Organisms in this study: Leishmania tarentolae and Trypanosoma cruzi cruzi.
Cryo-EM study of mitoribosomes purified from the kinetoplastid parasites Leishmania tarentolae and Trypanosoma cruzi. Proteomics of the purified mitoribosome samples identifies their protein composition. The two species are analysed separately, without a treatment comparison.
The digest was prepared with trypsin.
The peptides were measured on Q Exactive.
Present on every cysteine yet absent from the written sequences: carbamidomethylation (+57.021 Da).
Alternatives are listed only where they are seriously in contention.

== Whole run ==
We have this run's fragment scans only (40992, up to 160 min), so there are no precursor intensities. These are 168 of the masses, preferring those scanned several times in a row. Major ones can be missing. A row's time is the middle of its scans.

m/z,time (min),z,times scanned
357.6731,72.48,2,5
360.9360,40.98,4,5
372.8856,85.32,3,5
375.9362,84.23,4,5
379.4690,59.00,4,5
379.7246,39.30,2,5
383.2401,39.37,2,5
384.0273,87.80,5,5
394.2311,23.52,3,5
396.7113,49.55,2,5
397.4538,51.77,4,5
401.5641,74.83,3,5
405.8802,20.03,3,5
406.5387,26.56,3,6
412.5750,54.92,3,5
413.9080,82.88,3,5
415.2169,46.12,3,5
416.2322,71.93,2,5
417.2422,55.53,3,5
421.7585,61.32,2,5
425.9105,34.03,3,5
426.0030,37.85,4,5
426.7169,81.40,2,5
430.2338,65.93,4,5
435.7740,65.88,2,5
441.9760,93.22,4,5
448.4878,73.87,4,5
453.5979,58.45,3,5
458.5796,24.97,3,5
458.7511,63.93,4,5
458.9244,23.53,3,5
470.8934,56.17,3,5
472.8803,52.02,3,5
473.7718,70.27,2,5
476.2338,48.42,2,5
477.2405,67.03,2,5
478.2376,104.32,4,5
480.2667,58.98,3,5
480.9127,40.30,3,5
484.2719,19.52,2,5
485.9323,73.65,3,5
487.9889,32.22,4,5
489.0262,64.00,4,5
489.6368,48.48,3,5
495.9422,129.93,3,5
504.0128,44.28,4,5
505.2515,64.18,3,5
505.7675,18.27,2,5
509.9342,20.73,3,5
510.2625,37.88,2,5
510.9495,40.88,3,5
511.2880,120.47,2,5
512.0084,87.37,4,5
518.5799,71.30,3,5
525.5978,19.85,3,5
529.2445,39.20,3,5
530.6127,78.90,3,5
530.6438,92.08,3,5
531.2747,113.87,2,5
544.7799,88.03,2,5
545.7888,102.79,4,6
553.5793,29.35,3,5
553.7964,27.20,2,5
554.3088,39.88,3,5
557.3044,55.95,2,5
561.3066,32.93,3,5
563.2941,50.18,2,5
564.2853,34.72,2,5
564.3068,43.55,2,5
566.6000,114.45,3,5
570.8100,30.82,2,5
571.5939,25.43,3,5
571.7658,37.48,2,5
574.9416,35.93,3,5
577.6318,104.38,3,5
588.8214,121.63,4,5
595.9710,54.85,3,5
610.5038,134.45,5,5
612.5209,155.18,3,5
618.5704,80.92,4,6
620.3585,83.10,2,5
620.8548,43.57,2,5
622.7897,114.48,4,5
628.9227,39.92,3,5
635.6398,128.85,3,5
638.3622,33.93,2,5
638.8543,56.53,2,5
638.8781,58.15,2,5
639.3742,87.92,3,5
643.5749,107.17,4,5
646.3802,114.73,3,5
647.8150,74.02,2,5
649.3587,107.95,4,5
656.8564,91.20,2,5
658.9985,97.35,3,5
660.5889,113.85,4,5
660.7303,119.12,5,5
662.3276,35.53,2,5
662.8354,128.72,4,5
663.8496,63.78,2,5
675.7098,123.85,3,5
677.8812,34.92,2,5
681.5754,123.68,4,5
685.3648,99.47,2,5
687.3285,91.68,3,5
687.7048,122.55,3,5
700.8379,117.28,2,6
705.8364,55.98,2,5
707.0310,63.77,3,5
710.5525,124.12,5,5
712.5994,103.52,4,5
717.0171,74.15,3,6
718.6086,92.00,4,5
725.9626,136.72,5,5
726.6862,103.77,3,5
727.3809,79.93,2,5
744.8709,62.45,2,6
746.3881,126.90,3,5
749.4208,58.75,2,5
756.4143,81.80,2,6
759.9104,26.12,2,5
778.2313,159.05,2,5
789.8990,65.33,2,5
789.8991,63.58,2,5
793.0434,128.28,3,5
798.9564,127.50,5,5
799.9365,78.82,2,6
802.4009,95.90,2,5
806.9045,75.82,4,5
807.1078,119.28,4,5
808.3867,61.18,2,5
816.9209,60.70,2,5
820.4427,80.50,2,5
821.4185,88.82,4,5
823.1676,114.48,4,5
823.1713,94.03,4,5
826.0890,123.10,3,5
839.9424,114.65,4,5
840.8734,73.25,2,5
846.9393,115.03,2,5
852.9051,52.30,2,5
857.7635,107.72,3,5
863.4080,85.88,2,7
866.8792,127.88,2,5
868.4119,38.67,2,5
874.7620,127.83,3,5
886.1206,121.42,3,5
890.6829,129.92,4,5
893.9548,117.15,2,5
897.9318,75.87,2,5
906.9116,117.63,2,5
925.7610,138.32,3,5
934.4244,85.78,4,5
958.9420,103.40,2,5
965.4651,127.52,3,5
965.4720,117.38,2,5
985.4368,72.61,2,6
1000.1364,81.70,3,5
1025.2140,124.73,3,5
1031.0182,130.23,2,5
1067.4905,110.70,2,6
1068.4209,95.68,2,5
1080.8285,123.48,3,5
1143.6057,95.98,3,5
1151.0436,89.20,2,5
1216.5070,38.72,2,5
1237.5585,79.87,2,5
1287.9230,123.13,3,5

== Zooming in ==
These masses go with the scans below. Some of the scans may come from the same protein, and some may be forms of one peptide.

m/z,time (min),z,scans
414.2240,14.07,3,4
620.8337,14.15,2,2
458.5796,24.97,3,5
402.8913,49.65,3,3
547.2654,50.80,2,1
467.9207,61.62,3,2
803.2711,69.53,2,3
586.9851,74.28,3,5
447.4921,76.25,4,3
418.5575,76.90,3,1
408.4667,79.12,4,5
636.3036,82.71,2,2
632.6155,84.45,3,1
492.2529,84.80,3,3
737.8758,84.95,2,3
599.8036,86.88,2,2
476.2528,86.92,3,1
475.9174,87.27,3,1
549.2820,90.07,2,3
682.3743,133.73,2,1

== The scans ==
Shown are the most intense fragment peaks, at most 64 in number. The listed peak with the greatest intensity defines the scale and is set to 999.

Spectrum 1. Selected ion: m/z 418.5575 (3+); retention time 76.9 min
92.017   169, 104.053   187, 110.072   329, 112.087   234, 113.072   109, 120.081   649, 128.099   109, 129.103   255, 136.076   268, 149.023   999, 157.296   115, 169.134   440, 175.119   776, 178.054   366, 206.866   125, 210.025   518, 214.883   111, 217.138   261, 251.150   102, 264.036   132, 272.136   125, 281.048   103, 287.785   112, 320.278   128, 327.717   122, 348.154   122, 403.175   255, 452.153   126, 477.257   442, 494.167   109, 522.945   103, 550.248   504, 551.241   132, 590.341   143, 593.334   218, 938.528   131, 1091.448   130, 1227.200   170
Top candidate: DRMFPLYRR [70%]
From: Uncharacterized protein (LtaPh_0704300, A0A640KEX5), if the peptide is right
Labelled peaks:
ion	m/z
y1	175.119
b2	272.136
b3	403.175
b4	550.248
y3-NH3	477.257
y4-NH3	590.341
immonium M	104.053
immonium R-NH3	112.087
immonium F	120.081
immonium Y	136.076

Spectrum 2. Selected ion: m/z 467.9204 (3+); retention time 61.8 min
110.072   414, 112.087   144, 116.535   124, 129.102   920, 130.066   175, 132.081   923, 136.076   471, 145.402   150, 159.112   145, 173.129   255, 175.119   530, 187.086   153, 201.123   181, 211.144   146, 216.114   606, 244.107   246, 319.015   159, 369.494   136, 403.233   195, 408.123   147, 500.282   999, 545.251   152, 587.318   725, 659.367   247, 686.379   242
Top candidate: GWKDKTVSPLDR [98%]
From: Uncharacterized protein (LtaPh_0704300, A0A640KEX5)
Labelled peaks:
ion	m/z
y1	175.119
y3	403.233
y4	500.282
y5	587.318
y6	686.379
b2	244.107
a2	216.114
internal-TV-CO	173.129
internal-TV	201.123
internal-PL	211.144
immonium R-NH3	112.087

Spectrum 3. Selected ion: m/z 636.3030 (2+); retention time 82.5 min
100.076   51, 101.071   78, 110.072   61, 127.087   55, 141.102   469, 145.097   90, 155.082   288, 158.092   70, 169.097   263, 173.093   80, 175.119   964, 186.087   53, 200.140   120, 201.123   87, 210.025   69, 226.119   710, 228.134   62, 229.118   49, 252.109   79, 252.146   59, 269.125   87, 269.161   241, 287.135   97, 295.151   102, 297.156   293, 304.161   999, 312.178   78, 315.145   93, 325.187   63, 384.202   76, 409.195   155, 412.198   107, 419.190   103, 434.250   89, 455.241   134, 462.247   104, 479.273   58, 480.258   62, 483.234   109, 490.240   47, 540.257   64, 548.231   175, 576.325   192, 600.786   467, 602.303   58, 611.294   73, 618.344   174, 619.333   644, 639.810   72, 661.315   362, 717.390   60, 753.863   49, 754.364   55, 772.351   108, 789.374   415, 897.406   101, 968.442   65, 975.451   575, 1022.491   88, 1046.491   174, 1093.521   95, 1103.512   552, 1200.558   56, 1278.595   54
Top candidate: APGAWQLEDER [99%]
From: Uncharacterized protein (C3747_276g19, A0A2V2VEA0, Trypanosoma cruzi)
Labelled peaks:
ion	m/z
y1	175.119
y2	304.161
y3	419.190
y4	548.231
y5	661.315
y6	789.374
y7	975.451
y8	1046.491
y9	1103.512
y10	1200.558
y10^2	600.786
b2	169.097
b3	226.119
b4	297.156
b5	483.234
b6	611.294
b9	968.442
y1-NH3	158.092
y2-NH3	287.135
y6-NH3	772.351
a2	141.102
a4	269.161
a5	455.241
internal-PG-CO	127.087
internal-PG	155.082
internal-WQ	315.145
internal-PGAW	412.198
internal-PGAWQ	540.257
immonium Q	101.071

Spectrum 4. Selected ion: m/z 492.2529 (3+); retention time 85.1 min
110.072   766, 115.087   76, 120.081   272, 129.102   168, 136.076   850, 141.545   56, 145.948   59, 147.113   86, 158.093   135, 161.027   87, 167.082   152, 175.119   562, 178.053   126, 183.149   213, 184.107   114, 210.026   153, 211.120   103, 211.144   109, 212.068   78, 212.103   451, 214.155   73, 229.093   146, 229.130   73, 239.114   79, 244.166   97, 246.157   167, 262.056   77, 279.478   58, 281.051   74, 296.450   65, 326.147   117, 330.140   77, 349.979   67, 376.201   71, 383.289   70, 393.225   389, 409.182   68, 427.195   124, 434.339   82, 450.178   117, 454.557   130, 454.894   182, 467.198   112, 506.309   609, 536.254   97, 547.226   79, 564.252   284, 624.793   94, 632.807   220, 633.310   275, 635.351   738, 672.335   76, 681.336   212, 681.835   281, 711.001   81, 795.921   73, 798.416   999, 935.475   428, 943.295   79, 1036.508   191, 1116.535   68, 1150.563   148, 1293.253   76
Top candidate: LPNNTHYELFAR [99%]
From: Uncharacterized protein (C3747_276g19, A0A2V2VEA0, Trypanosoma cruzi)
Labelled peaks:
ion	m/z
y1	175.119
y2	246.157
y3	393.225
y4	506.309
y5	635.351
y6	798.416
y7	935.475
y9	1150.563
y10^2	632.807
y11^2	681.336
y11^3	454.557
b2	211.144
y1-NH3	158.093
y2-NH3	229.130
y3-NH3	376.201
y11-H2O^2	672.335
a2	183.149
internal-PN-CO	184.107
internal-TH-CO	211.120
internal-PN	212.103
internal-NN	229.093
internal-TH	239.114
internal-PNN	326.147
internal-NNT	330.140
internal-PNNT	427.195
internal-NNTH	467.198
internal-PNNTH	564.252
immonium H	110.072
immonium F	120.081
immonium Y	136.076
y11^3 iso1	454.894
y10^2 iso1	633.310
y11^2 iso1	681.835

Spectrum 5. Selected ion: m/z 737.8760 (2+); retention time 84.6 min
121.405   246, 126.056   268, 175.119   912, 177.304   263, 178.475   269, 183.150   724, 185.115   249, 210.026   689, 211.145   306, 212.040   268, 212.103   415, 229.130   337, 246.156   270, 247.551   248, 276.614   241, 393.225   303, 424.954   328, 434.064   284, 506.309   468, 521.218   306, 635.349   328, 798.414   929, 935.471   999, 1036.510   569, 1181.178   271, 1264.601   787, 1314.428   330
Same neutral mass as scan 4, in a different charge state. Recurring here: scan 4's b2, y1, y2, y3, y4, y5, y6 and y7.
Top candidate: LPNNTHYELFAR [99%]
From: Uncharacterized protein (C3747_276g19, A0A2V2VEA0, Trypanosoma cruzi)
Labelled peaks:
ion	m/z
y1	175.119
y2	246.156
y3	393.225
y4	506.309
y5	635.349
y6	798.414
y7	935.471
y8	1036.510
y10	1264.601
b2	211.145
y2-NH3	229.130
a2	183.150
internal-PN	212.103

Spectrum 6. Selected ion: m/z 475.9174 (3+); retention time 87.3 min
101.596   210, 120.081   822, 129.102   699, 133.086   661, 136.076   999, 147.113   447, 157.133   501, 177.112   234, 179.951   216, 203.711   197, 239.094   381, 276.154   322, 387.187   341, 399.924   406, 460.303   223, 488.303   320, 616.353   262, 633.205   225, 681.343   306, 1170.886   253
Top candidate: ARIFQEYIEEK [99%]
From: Uncharacterized protein (C3747_276g19, A0A2V2VEA0, Trypanosoma cruzi)
Labelled peaks:
ion	m/z
y1	147.113
y2	276.154
y5	681.343
b4	488.303
b5	616.353
y1-H2O	129.102
y3-H2O	387.187
a4	460.303
immonium F	120.081
immonium Y	136.076

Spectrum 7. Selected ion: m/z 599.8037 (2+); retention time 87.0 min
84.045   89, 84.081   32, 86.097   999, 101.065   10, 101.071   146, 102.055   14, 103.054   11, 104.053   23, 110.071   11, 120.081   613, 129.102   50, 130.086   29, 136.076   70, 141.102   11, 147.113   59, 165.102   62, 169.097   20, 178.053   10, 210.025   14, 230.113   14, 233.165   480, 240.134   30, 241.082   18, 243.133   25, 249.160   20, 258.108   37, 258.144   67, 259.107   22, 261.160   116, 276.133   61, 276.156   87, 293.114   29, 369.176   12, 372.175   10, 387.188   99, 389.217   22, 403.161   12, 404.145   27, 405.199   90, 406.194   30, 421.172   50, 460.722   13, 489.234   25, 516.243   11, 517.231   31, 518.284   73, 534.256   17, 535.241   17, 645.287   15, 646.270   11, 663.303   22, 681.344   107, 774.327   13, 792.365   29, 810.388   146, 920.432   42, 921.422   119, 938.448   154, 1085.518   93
Against scan 6, this peptide measures about 227.14 Da lighter. Shared peaks include scan 6's y1, y2 and y5. Moved by the same mass: scan 6's b4 to 261.160 (b2 here), b5 to 389.217 (b3 here).
Top candidate: IFQEYIEEK [99%]
From: Uncharacterized protein (C3747_276g19, A0A2V2VEA0, Trypanosoma cruzi)
Labelled peaks:
ion	m/z
y1	147.113
y2	276.156
y3	405.199
y4	518.284
y5	681.344
y6	810.388
y7	938.448
y8	1085.518
b2	261.160
b3	389.217
y1-H2O	129.102
y1-NH3	130.086
y2-H2O	258.144
y3-H2O	387.188
y7-H2O	920.432
y7-NH3	921.422
y7-H2O^2	460.722
y8-H2O^2	534.256
a2	233.165
internal-QE-CO	230.113
internal-IE	243.133
internal-QE	258.108
internal-FQ	276.133
internal-EY	293.114
internal-IEE	372.175
internal-QEY-H2O	403.161
internal-QEY	421.172
internal-EYIE	535.241
immonium E-H2O	84.045
immonium K-NH3	84.081
immonium L/I	86.097
immonium Q	101.071
immonium E	102.055
immonium F	120.081
immonium Y	136.076

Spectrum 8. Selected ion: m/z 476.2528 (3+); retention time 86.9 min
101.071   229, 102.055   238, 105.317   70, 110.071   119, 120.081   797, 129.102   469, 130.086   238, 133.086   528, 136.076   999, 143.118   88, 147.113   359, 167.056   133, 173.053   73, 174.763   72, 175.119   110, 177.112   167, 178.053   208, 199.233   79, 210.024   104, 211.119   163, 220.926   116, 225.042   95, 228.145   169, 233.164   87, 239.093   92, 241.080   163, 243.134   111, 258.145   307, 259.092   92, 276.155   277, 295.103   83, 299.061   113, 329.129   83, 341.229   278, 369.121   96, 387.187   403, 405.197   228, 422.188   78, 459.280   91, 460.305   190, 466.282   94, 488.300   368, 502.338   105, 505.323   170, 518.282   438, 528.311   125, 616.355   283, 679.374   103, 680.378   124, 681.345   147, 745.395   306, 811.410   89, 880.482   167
Top candidate: ARIFQEYIEEK via the M+1 peak [99%]
From: Uncharacterized protein (C3747_276g19, A0A2V2VEA0, Trypanosoma cruzi)
Labelled peaks:
ion	m/z
y1	147.113
y2	276.155
y3	405.197
y4	518.282
y5	681.345
b2	228.145
b3	341.229
b4	488.300
b5	616.355
b6	745.395
y1-H2O	129.102
y1-NH3	130.086
y2-H2O	258.145
y3-H2O	387.187
b2-NH3	211.119
a4	460.305
internal-EE-H2O	241.080
internal-IE	243.134
internal-EE	259.092
immonium Q	101.071
immonium E	102.055
immonium F	120.081
immonium Y	136.076

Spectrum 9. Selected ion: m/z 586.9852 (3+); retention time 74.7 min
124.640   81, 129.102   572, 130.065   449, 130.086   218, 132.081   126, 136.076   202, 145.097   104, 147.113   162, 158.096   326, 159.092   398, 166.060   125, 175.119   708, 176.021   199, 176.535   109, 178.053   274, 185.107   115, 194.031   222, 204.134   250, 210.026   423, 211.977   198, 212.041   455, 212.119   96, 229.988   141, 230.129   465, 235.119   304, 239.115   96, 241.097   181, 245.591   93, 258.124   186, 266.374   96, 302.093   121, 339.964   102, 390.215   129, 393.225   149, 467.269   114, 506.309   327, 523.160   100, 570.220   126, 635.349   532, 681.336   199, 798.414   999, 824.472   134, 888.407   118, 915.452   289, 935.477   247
Against scan 5, the neutral mass is about 284.20 Da heavier. Shared peaks include that scan's y1, y3, y4, y5, y6 and y7.
Top candidate: KRLPNNTHYELFAR [99%]
From: Uncharacterized protein (C3747_276g19, A0A2V2VEA0, Trypanosoma cruzi)
Labelled peaks:
ion	m/z
y1	175.119
y3	393.225
y4	506.309
y5	635.349
y6	798.414
y7	935.477
y11^2	681.336
b7	824.472
immonium Y	136.076

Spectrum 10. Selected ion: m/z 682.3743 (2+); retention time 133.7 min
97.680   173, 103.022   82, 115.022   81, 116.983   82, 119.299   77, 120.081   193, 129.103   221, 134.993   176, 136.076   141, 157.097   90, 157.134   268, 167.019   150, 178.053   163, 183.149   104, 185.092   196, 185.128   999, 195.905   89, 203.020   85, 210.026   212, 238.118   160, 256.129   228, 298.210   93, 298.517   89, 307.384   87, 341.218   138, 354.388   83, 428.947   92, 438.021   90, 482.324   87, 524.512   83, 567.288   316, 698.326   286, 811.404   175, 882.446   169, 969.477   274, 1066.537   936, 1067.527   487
Top candidate: LALPSALMSSFAR [99%]
From: Uncharacterized protein (LtaPh_3642400, A0A640KWH1)
Labelled peaks:
ion	m/z
y5	567.288
y6	698.326
y7	811.404
y8	882.446
y9	969.477
y10	1066.537
b2	185.128
b3	298.210
a2	157.134
internal-PS-CO	157.097
internal-PS	185.092
internal-PSA-H2O	238.118
internal-PSA	256.129
immonium F	120.081

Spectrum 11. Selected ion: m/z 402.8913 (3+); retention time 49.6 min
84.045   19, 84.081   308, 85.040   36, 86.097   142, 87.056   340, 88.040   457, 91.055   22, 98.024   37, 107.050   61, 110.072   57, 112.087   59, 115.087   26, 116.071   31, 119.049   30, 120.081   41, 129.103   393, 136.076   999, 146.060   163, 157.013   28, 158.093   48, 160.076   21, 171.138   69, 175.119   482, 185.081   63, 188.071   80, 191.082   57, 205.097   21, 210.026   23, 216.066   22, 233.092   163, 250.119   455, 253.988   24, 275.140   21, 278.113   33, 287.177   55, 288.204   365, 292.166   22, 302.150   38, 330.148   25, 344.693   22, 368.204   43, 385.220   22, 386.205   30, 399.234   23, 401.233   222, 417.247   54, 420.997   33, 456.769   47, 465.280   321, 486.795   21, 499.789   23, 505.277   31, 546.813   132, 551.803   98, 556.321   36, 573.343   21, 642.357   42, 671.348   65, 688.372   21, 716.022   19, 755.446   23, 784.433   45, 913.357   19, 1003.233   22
Top candidate: NYKLDRELR [99%]
From: Uncharacterized protein (LtaPh_0704300, A0A640KEX5)
Labelled peaks:
ion	m/z
y1	175.119
y2	288.204
y3	417.247
y4	573.343
y4^2	287.177
y5	688.372
y5^2	344.693
y6^2	401.233
y7^2	465.280
y8^2	546.813
b2	278.113
y1-NH3	158.093
y3-H2O	399.234
y4-NH3	556.321
y5-NH3	671.348
y6-NH3	784.433
y7-NH3^2	456.769
a1	87.056
a2	250.119
internal-YK	292.166
internal-LDR	385.220
immonium E-H2O	84.045
immonium K-NH3	84.081
immonium L/I	86.097
immonium D	88.040
immonium R-NH3	112.087
immonium Y	136.076

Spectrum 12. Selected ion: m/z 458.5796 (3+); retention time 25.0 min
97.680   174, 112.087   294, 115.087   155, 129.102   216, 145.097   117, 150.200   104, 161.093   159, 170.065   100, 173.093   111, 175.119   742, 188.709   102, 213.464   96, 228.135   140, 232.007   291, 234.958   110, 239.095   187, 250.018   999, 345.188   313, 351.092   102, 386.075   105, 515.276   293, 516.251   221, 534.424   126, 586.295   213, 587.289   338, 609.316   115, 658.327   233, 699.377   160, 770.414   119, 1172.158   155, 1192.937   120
Top candidate: TSRPGSLAASRDR [90%]
From: Uncharacterized protein (LtaPh_0704300, A0A640KEX5)
Labelled peaks:
ion	m/z
y1	175.119
y10^2	515.276
b3	345.188
b6	586.295
b7	699.377
b8	770.414
y4-NH3	516.251
y5-NH3	587.289
y6-NH3	658.327
a2	161.093
immonium R-NH3	112.087

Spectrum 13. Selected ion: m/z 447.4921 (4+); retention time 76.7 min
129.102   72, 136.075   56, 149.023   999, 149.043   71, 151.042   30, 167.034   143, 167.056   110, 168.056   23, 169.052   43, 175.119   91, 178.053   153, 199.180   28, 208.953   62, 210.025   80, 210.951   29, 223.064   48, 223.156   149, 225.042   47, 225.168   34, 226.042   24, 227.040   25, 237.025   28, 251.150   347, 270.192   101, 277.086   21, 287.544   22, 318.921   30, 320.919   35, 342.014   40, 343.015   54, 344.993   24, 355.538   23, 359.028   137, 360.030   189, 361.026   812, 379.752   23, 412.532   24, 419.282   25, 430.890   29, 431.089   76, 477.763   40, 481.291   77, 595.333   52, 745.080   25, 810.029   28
Top candidate: RLPNNTHYELFARR [90%]
From: Uncharacterized protein (C3747_276g19, A0A2V2VEA0, Trypanosoma cruzi)
Labelled peaks:
ion	m/z
y1	175.119
y7^2	477.763
b2	270.192
b4	481.291
b5	595.333
immonium Y	136.075

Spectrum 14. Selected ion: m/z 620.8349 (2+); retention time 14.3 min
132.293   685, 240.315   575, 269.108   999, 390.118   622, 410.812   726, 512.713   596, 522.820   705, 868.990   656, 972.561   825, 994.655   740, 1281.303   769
Top candidate: MHKDINKAQR [60%]
From: Uncharacterized protein (C3747_276g19, A0A2V2VEA0, Trypanosoma cruzi), if the peptide is right
Labelled peaks:
ion	m/z
y8	972.561
b2	269.108

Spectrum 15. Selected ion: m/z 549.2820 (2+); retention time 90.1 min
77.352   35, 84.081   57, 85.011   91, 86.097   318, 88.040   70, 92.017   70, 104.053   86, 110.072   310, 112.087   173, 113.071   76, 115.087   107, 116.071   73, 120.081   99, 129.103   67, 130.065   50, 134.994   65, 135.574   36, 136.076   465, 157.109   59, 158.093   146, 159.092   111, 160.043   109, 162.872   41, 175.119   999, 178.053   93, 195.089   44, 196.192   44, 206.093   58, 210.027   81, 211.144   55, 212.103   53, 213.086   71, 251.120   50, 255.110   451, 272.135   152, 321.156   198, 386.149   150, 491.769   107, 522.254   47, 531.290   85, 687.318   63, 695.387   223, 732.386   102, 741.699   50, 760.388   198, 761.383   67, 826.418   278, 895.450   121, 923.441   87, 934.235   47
Top candidate: DRMFPLYR [98%]
From: Uncharacterized protein (LtaPh_0704300, A0A640KEX5)
Labelled peaks:
ion	m/z
y1	175.119
y5	695.387
y6	826.418
y7^2	491.769
b2	272.135
b6	760.388
b7	923.441
y1-H2O	157.109
y1-NH3	158.093
y2-NH3	321.156
y4-NH3	531.290
b2-NH3	255.110
b3-NH3	386.149
a1	88.040
a6	732.386
a7	895.450
internal-PL	211.144
immonium L/I	86.097
immonium M	104.053
immonium R-NH3	112.087
immonium F	120.081
immonium Y	136.076

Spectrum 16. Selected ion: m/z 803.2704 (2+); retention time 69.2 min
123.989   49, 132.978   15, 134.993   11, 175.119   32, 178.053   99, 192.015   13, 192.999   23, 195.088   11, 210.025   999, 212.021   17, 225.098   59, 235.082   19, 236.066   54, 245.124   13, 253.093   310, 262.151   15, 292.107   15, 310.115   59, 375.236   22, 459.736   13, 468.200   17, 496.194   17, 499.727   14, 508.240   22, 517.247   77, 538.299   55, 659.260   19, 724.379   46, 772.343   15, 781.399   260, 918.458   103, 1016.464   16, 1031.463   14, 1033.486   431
Top candidate: none found

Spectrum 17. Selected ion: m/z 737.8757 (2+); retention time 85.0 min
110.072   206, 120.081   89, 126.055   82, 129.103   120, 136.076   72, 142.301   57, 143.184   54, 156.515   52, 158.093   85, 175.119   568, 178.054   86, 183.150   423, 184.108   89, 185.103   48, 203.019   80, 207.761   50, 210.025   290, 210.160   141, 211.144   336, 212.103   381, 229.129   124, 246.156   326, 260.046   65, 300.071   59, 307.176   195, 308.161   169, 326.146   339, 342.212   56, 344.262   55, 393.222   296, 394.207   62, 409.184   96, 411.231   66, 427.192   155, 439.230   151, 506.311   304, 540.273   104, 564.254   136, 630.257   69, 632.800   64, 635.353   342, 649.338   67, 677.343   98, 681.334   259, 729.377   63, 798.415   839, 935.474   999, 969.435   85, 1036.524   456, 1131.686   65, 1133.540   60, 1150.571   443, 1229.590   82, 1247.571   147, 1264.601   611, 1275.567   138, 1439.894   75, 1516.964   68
Same neutral mass as scan 4, at another charge and at about the same time. Shared peaks include scan 4's y3, y4, y5, y6, y7, y9, y10^2 and y11^2.
Top candidate: LPNNTHYELFAR [99%]
From: Uncharacterized protein (C3747_276g19, A0A2V2VEA0, Trypanosoma cruzi)
Labelled peaks:
ion	m/z
y1	175.119
y2	246.156
y3	393.222
y4	506.311
y5	635.353
y6	798.415
y7	935.474
y8	1036.524
y9	1150.571
y10	1264.601
y10^2	632.800
y11^2	681.334
b2	211.144
b4	439.230
b5	540.273
b6	677.343
b8	969.435
b10	1229.590
y1-NH3	158.093
y2-NH3	229.129
y9-NH3	1133.540
y10-NH3	1247.571
b3-H2O	307.176
b3-NH3	308.161
a2	183.150
a6	649.338
internal-PN-CO	184.108
internal-PN	212.103
internal-PNN	326.146
internal-PNNT	427.192
internal-PNNTH	564.254
immonium H	110.072
immonium F	120.081
immonium Y	136.076

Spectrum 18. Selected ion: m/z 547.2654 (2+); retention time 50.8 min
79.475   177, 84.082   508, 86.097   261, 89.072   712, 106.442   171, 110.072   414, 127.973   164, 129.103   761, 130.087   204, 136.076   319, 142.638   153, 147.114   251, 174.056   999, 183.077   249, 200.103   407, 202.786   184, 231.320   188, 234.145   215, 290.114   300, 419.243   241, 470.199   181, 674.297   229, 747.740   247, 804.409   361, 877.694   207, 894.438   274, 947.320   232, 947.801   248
Top candidate: no reliable match

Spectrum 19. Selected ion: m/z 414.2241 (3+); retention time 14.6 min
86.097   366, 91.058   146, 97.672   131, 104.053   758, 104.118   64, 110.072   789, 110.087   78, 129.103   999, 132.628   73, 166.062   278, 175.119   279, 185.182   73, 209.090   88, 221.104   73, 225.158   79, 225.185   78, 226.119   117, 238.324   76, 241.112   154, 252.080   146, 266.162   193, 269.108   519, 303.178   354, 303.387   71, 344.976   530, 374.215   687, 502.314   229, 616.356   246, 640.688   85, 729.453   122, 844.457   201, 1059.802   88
Top candidate: MHKDINKAQR [99%]
From: Uncharacterized protein (C3747_276g19, A0A2V2VEA0, Trypanosoma cruzi)
Labelled peaks:
ion	m/z
y1	175.119
y2	303.178
y3	374.215
y4	502.314
y5	616.356
y7	844.457
b2	269.108
a2	241.112
internal-HK	266.162
immonium L/I	86.097
immonium M	104.053
immonium H	110.072

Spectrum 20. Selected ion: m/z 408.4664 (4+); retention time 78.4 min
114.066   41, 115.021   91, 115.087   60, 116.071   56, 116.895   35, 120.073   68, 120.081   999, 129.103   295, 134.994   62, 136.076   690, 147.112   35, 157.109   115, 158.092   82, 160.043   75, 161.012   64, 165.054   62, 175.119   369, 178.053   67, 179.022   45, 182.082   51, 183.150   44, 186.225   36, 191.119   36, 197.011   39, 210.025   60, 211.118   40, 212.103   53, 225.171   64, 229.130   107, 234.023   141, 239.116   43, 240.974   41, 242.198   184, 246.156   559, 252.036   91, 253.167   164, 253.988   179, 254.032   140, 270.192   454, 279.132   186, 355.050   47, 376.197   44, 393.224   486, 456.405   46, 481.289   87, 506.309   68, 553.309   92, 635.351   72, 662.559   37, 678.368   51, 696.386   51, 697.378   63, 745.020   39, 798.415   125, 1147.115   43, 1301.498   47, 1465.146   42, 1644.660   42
Against scan 9, the neutral mass is about 128.10 Da lighter. Recurring here: scan 9's y1, y3, y4, y5 and y6. Moved by the same mass: that scan's b7 to 696.386 (b6 here).
Top candidate: RLPNNTHYELFAR [99%]
From: Uncharacterized protein (C3747_276g19, A0A2V2VEA0, Trypanosoma cruzi)
Labelled peaks:
ion	m/z
y1	175.119
y2	246.156
y3	393.224
y4	506.309
y5	635.351
y6	798.415
b2	270.192
b4	481.289
b6	696.386
y1-H2O	157.109
y1-NH3	158.092
y2-NH3	229.130
y3-NH3	376.197
b2-NH3	253.167
b6-H2O	678.368
a2	242.198
internal-TH-CO	211.118
internal-PN	212.103
internal-TH	239.116
immonium F	120.081
immonium Y	136.076

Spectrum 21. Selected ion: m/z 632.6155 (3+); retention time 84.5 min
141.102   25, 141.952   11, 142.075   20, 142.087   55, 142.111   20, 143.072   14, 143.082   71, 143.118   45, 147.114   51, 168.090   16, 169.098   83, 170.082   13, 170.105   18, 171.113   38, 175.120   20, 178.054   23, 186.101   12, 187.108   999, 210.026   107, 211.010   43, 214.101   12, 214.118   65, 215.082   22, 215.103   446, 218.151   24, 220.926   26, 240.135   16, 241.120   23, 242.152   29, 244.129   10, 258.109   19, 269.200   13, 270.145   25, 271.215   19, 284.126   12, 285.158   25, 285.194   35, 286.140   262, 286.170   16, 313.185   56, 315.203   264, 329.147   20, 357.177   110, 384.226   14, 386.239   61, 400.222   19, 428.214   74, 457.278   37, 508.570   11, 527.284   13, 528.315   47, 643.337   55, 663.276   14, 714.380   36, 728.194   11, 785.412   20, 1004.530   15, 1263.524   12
Top candidate: unassigned

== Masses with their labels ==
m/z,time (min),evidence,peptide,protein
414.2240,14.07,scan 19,MHKDINKAQR,Uncharacterized protein (A0A2V2VEA0)
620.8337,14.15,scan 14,MHKDINKAQR (uncertain),"Uncharacterized protein (A0A2V2VEA0), if the peptide is right"
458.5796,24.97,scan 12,TSRPGSLAASRDR,Uncharacterized protein (A0A640KEX5)
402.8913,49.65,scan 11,NYKLDRELR,Uncharacterized protein (A0A640KEX5)
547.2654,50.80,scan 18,no label,-
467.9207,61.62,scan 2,GWKDKTVSPLDR,Uncharacterized protein (A0A640KEX5)
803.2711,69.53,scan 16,no label,-
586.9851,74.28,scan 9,KRLPNNTHYELFAR,Uncharacterized protein (A0A2V2VEA0)
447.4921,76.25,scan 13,RLPNNTHYELFARR,Uncharacterized protein (A0A2V2VEA0)
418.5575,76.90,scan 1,DRMFPLYRR (uncertain),"Uncharacterized protein (A0A640KEX5), if the peptide is right"
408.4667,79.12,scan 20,RLPNNTHYELFAR,Uncharacterized protein (A0A2V2VEA0)
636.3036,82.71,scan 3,APGAWQLEDER,Uncharacterized protein (A0A2V2VEA0)
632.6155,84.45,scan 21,no label,-
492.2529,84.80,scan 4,LPNNTHYELFAR,Uncharacterized protein (A0A2V2VEA0)
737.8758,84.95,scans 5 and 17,LPNNTHYELFAR,Uncharacterized protein (A0A2V2VEA0)
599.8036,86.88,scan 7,IFQEYIEEK,Uncharacterized protein (A0A2V2VEA0)
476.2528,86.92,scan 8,ARIFQEYIEEK via the M+1 peak,Uncharacterized protein (A0A2V2VEA0)
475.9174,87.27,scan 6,ARIFQEYIEEK,Uncharacterized protein (A0A2V2VEA0)
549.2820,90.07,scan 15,DRMFPLYR,Uncharacterized protein (A0A640KEX5)
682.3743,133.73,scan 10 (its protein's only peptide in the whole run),LALPSALMSSFAR,Uncharacterized protein (A0A640KWH1) (rests on one peptide)

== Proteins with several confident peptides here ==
- Scans 2, 11, 12 and 15: 4 peptides of Uncharacterized protein (LtaPh_0704300, A0A640KEX5). These scans cover residues 15-26, 71-89 and 91-99 of its 109 residues. Scan 1 may belong here too.
- Scans 3, 4, 5, 6, 7, 8, 9, 13, 17, 19 and 20: 8 peptides of Uncharacterized protein (C3747_276g19, A0A2V2VEA0, Trypanosoma cruzi). These scans cover residues 38-59, 91-105 and 135-144 of its 180 residues. Scan 14 may belong here too.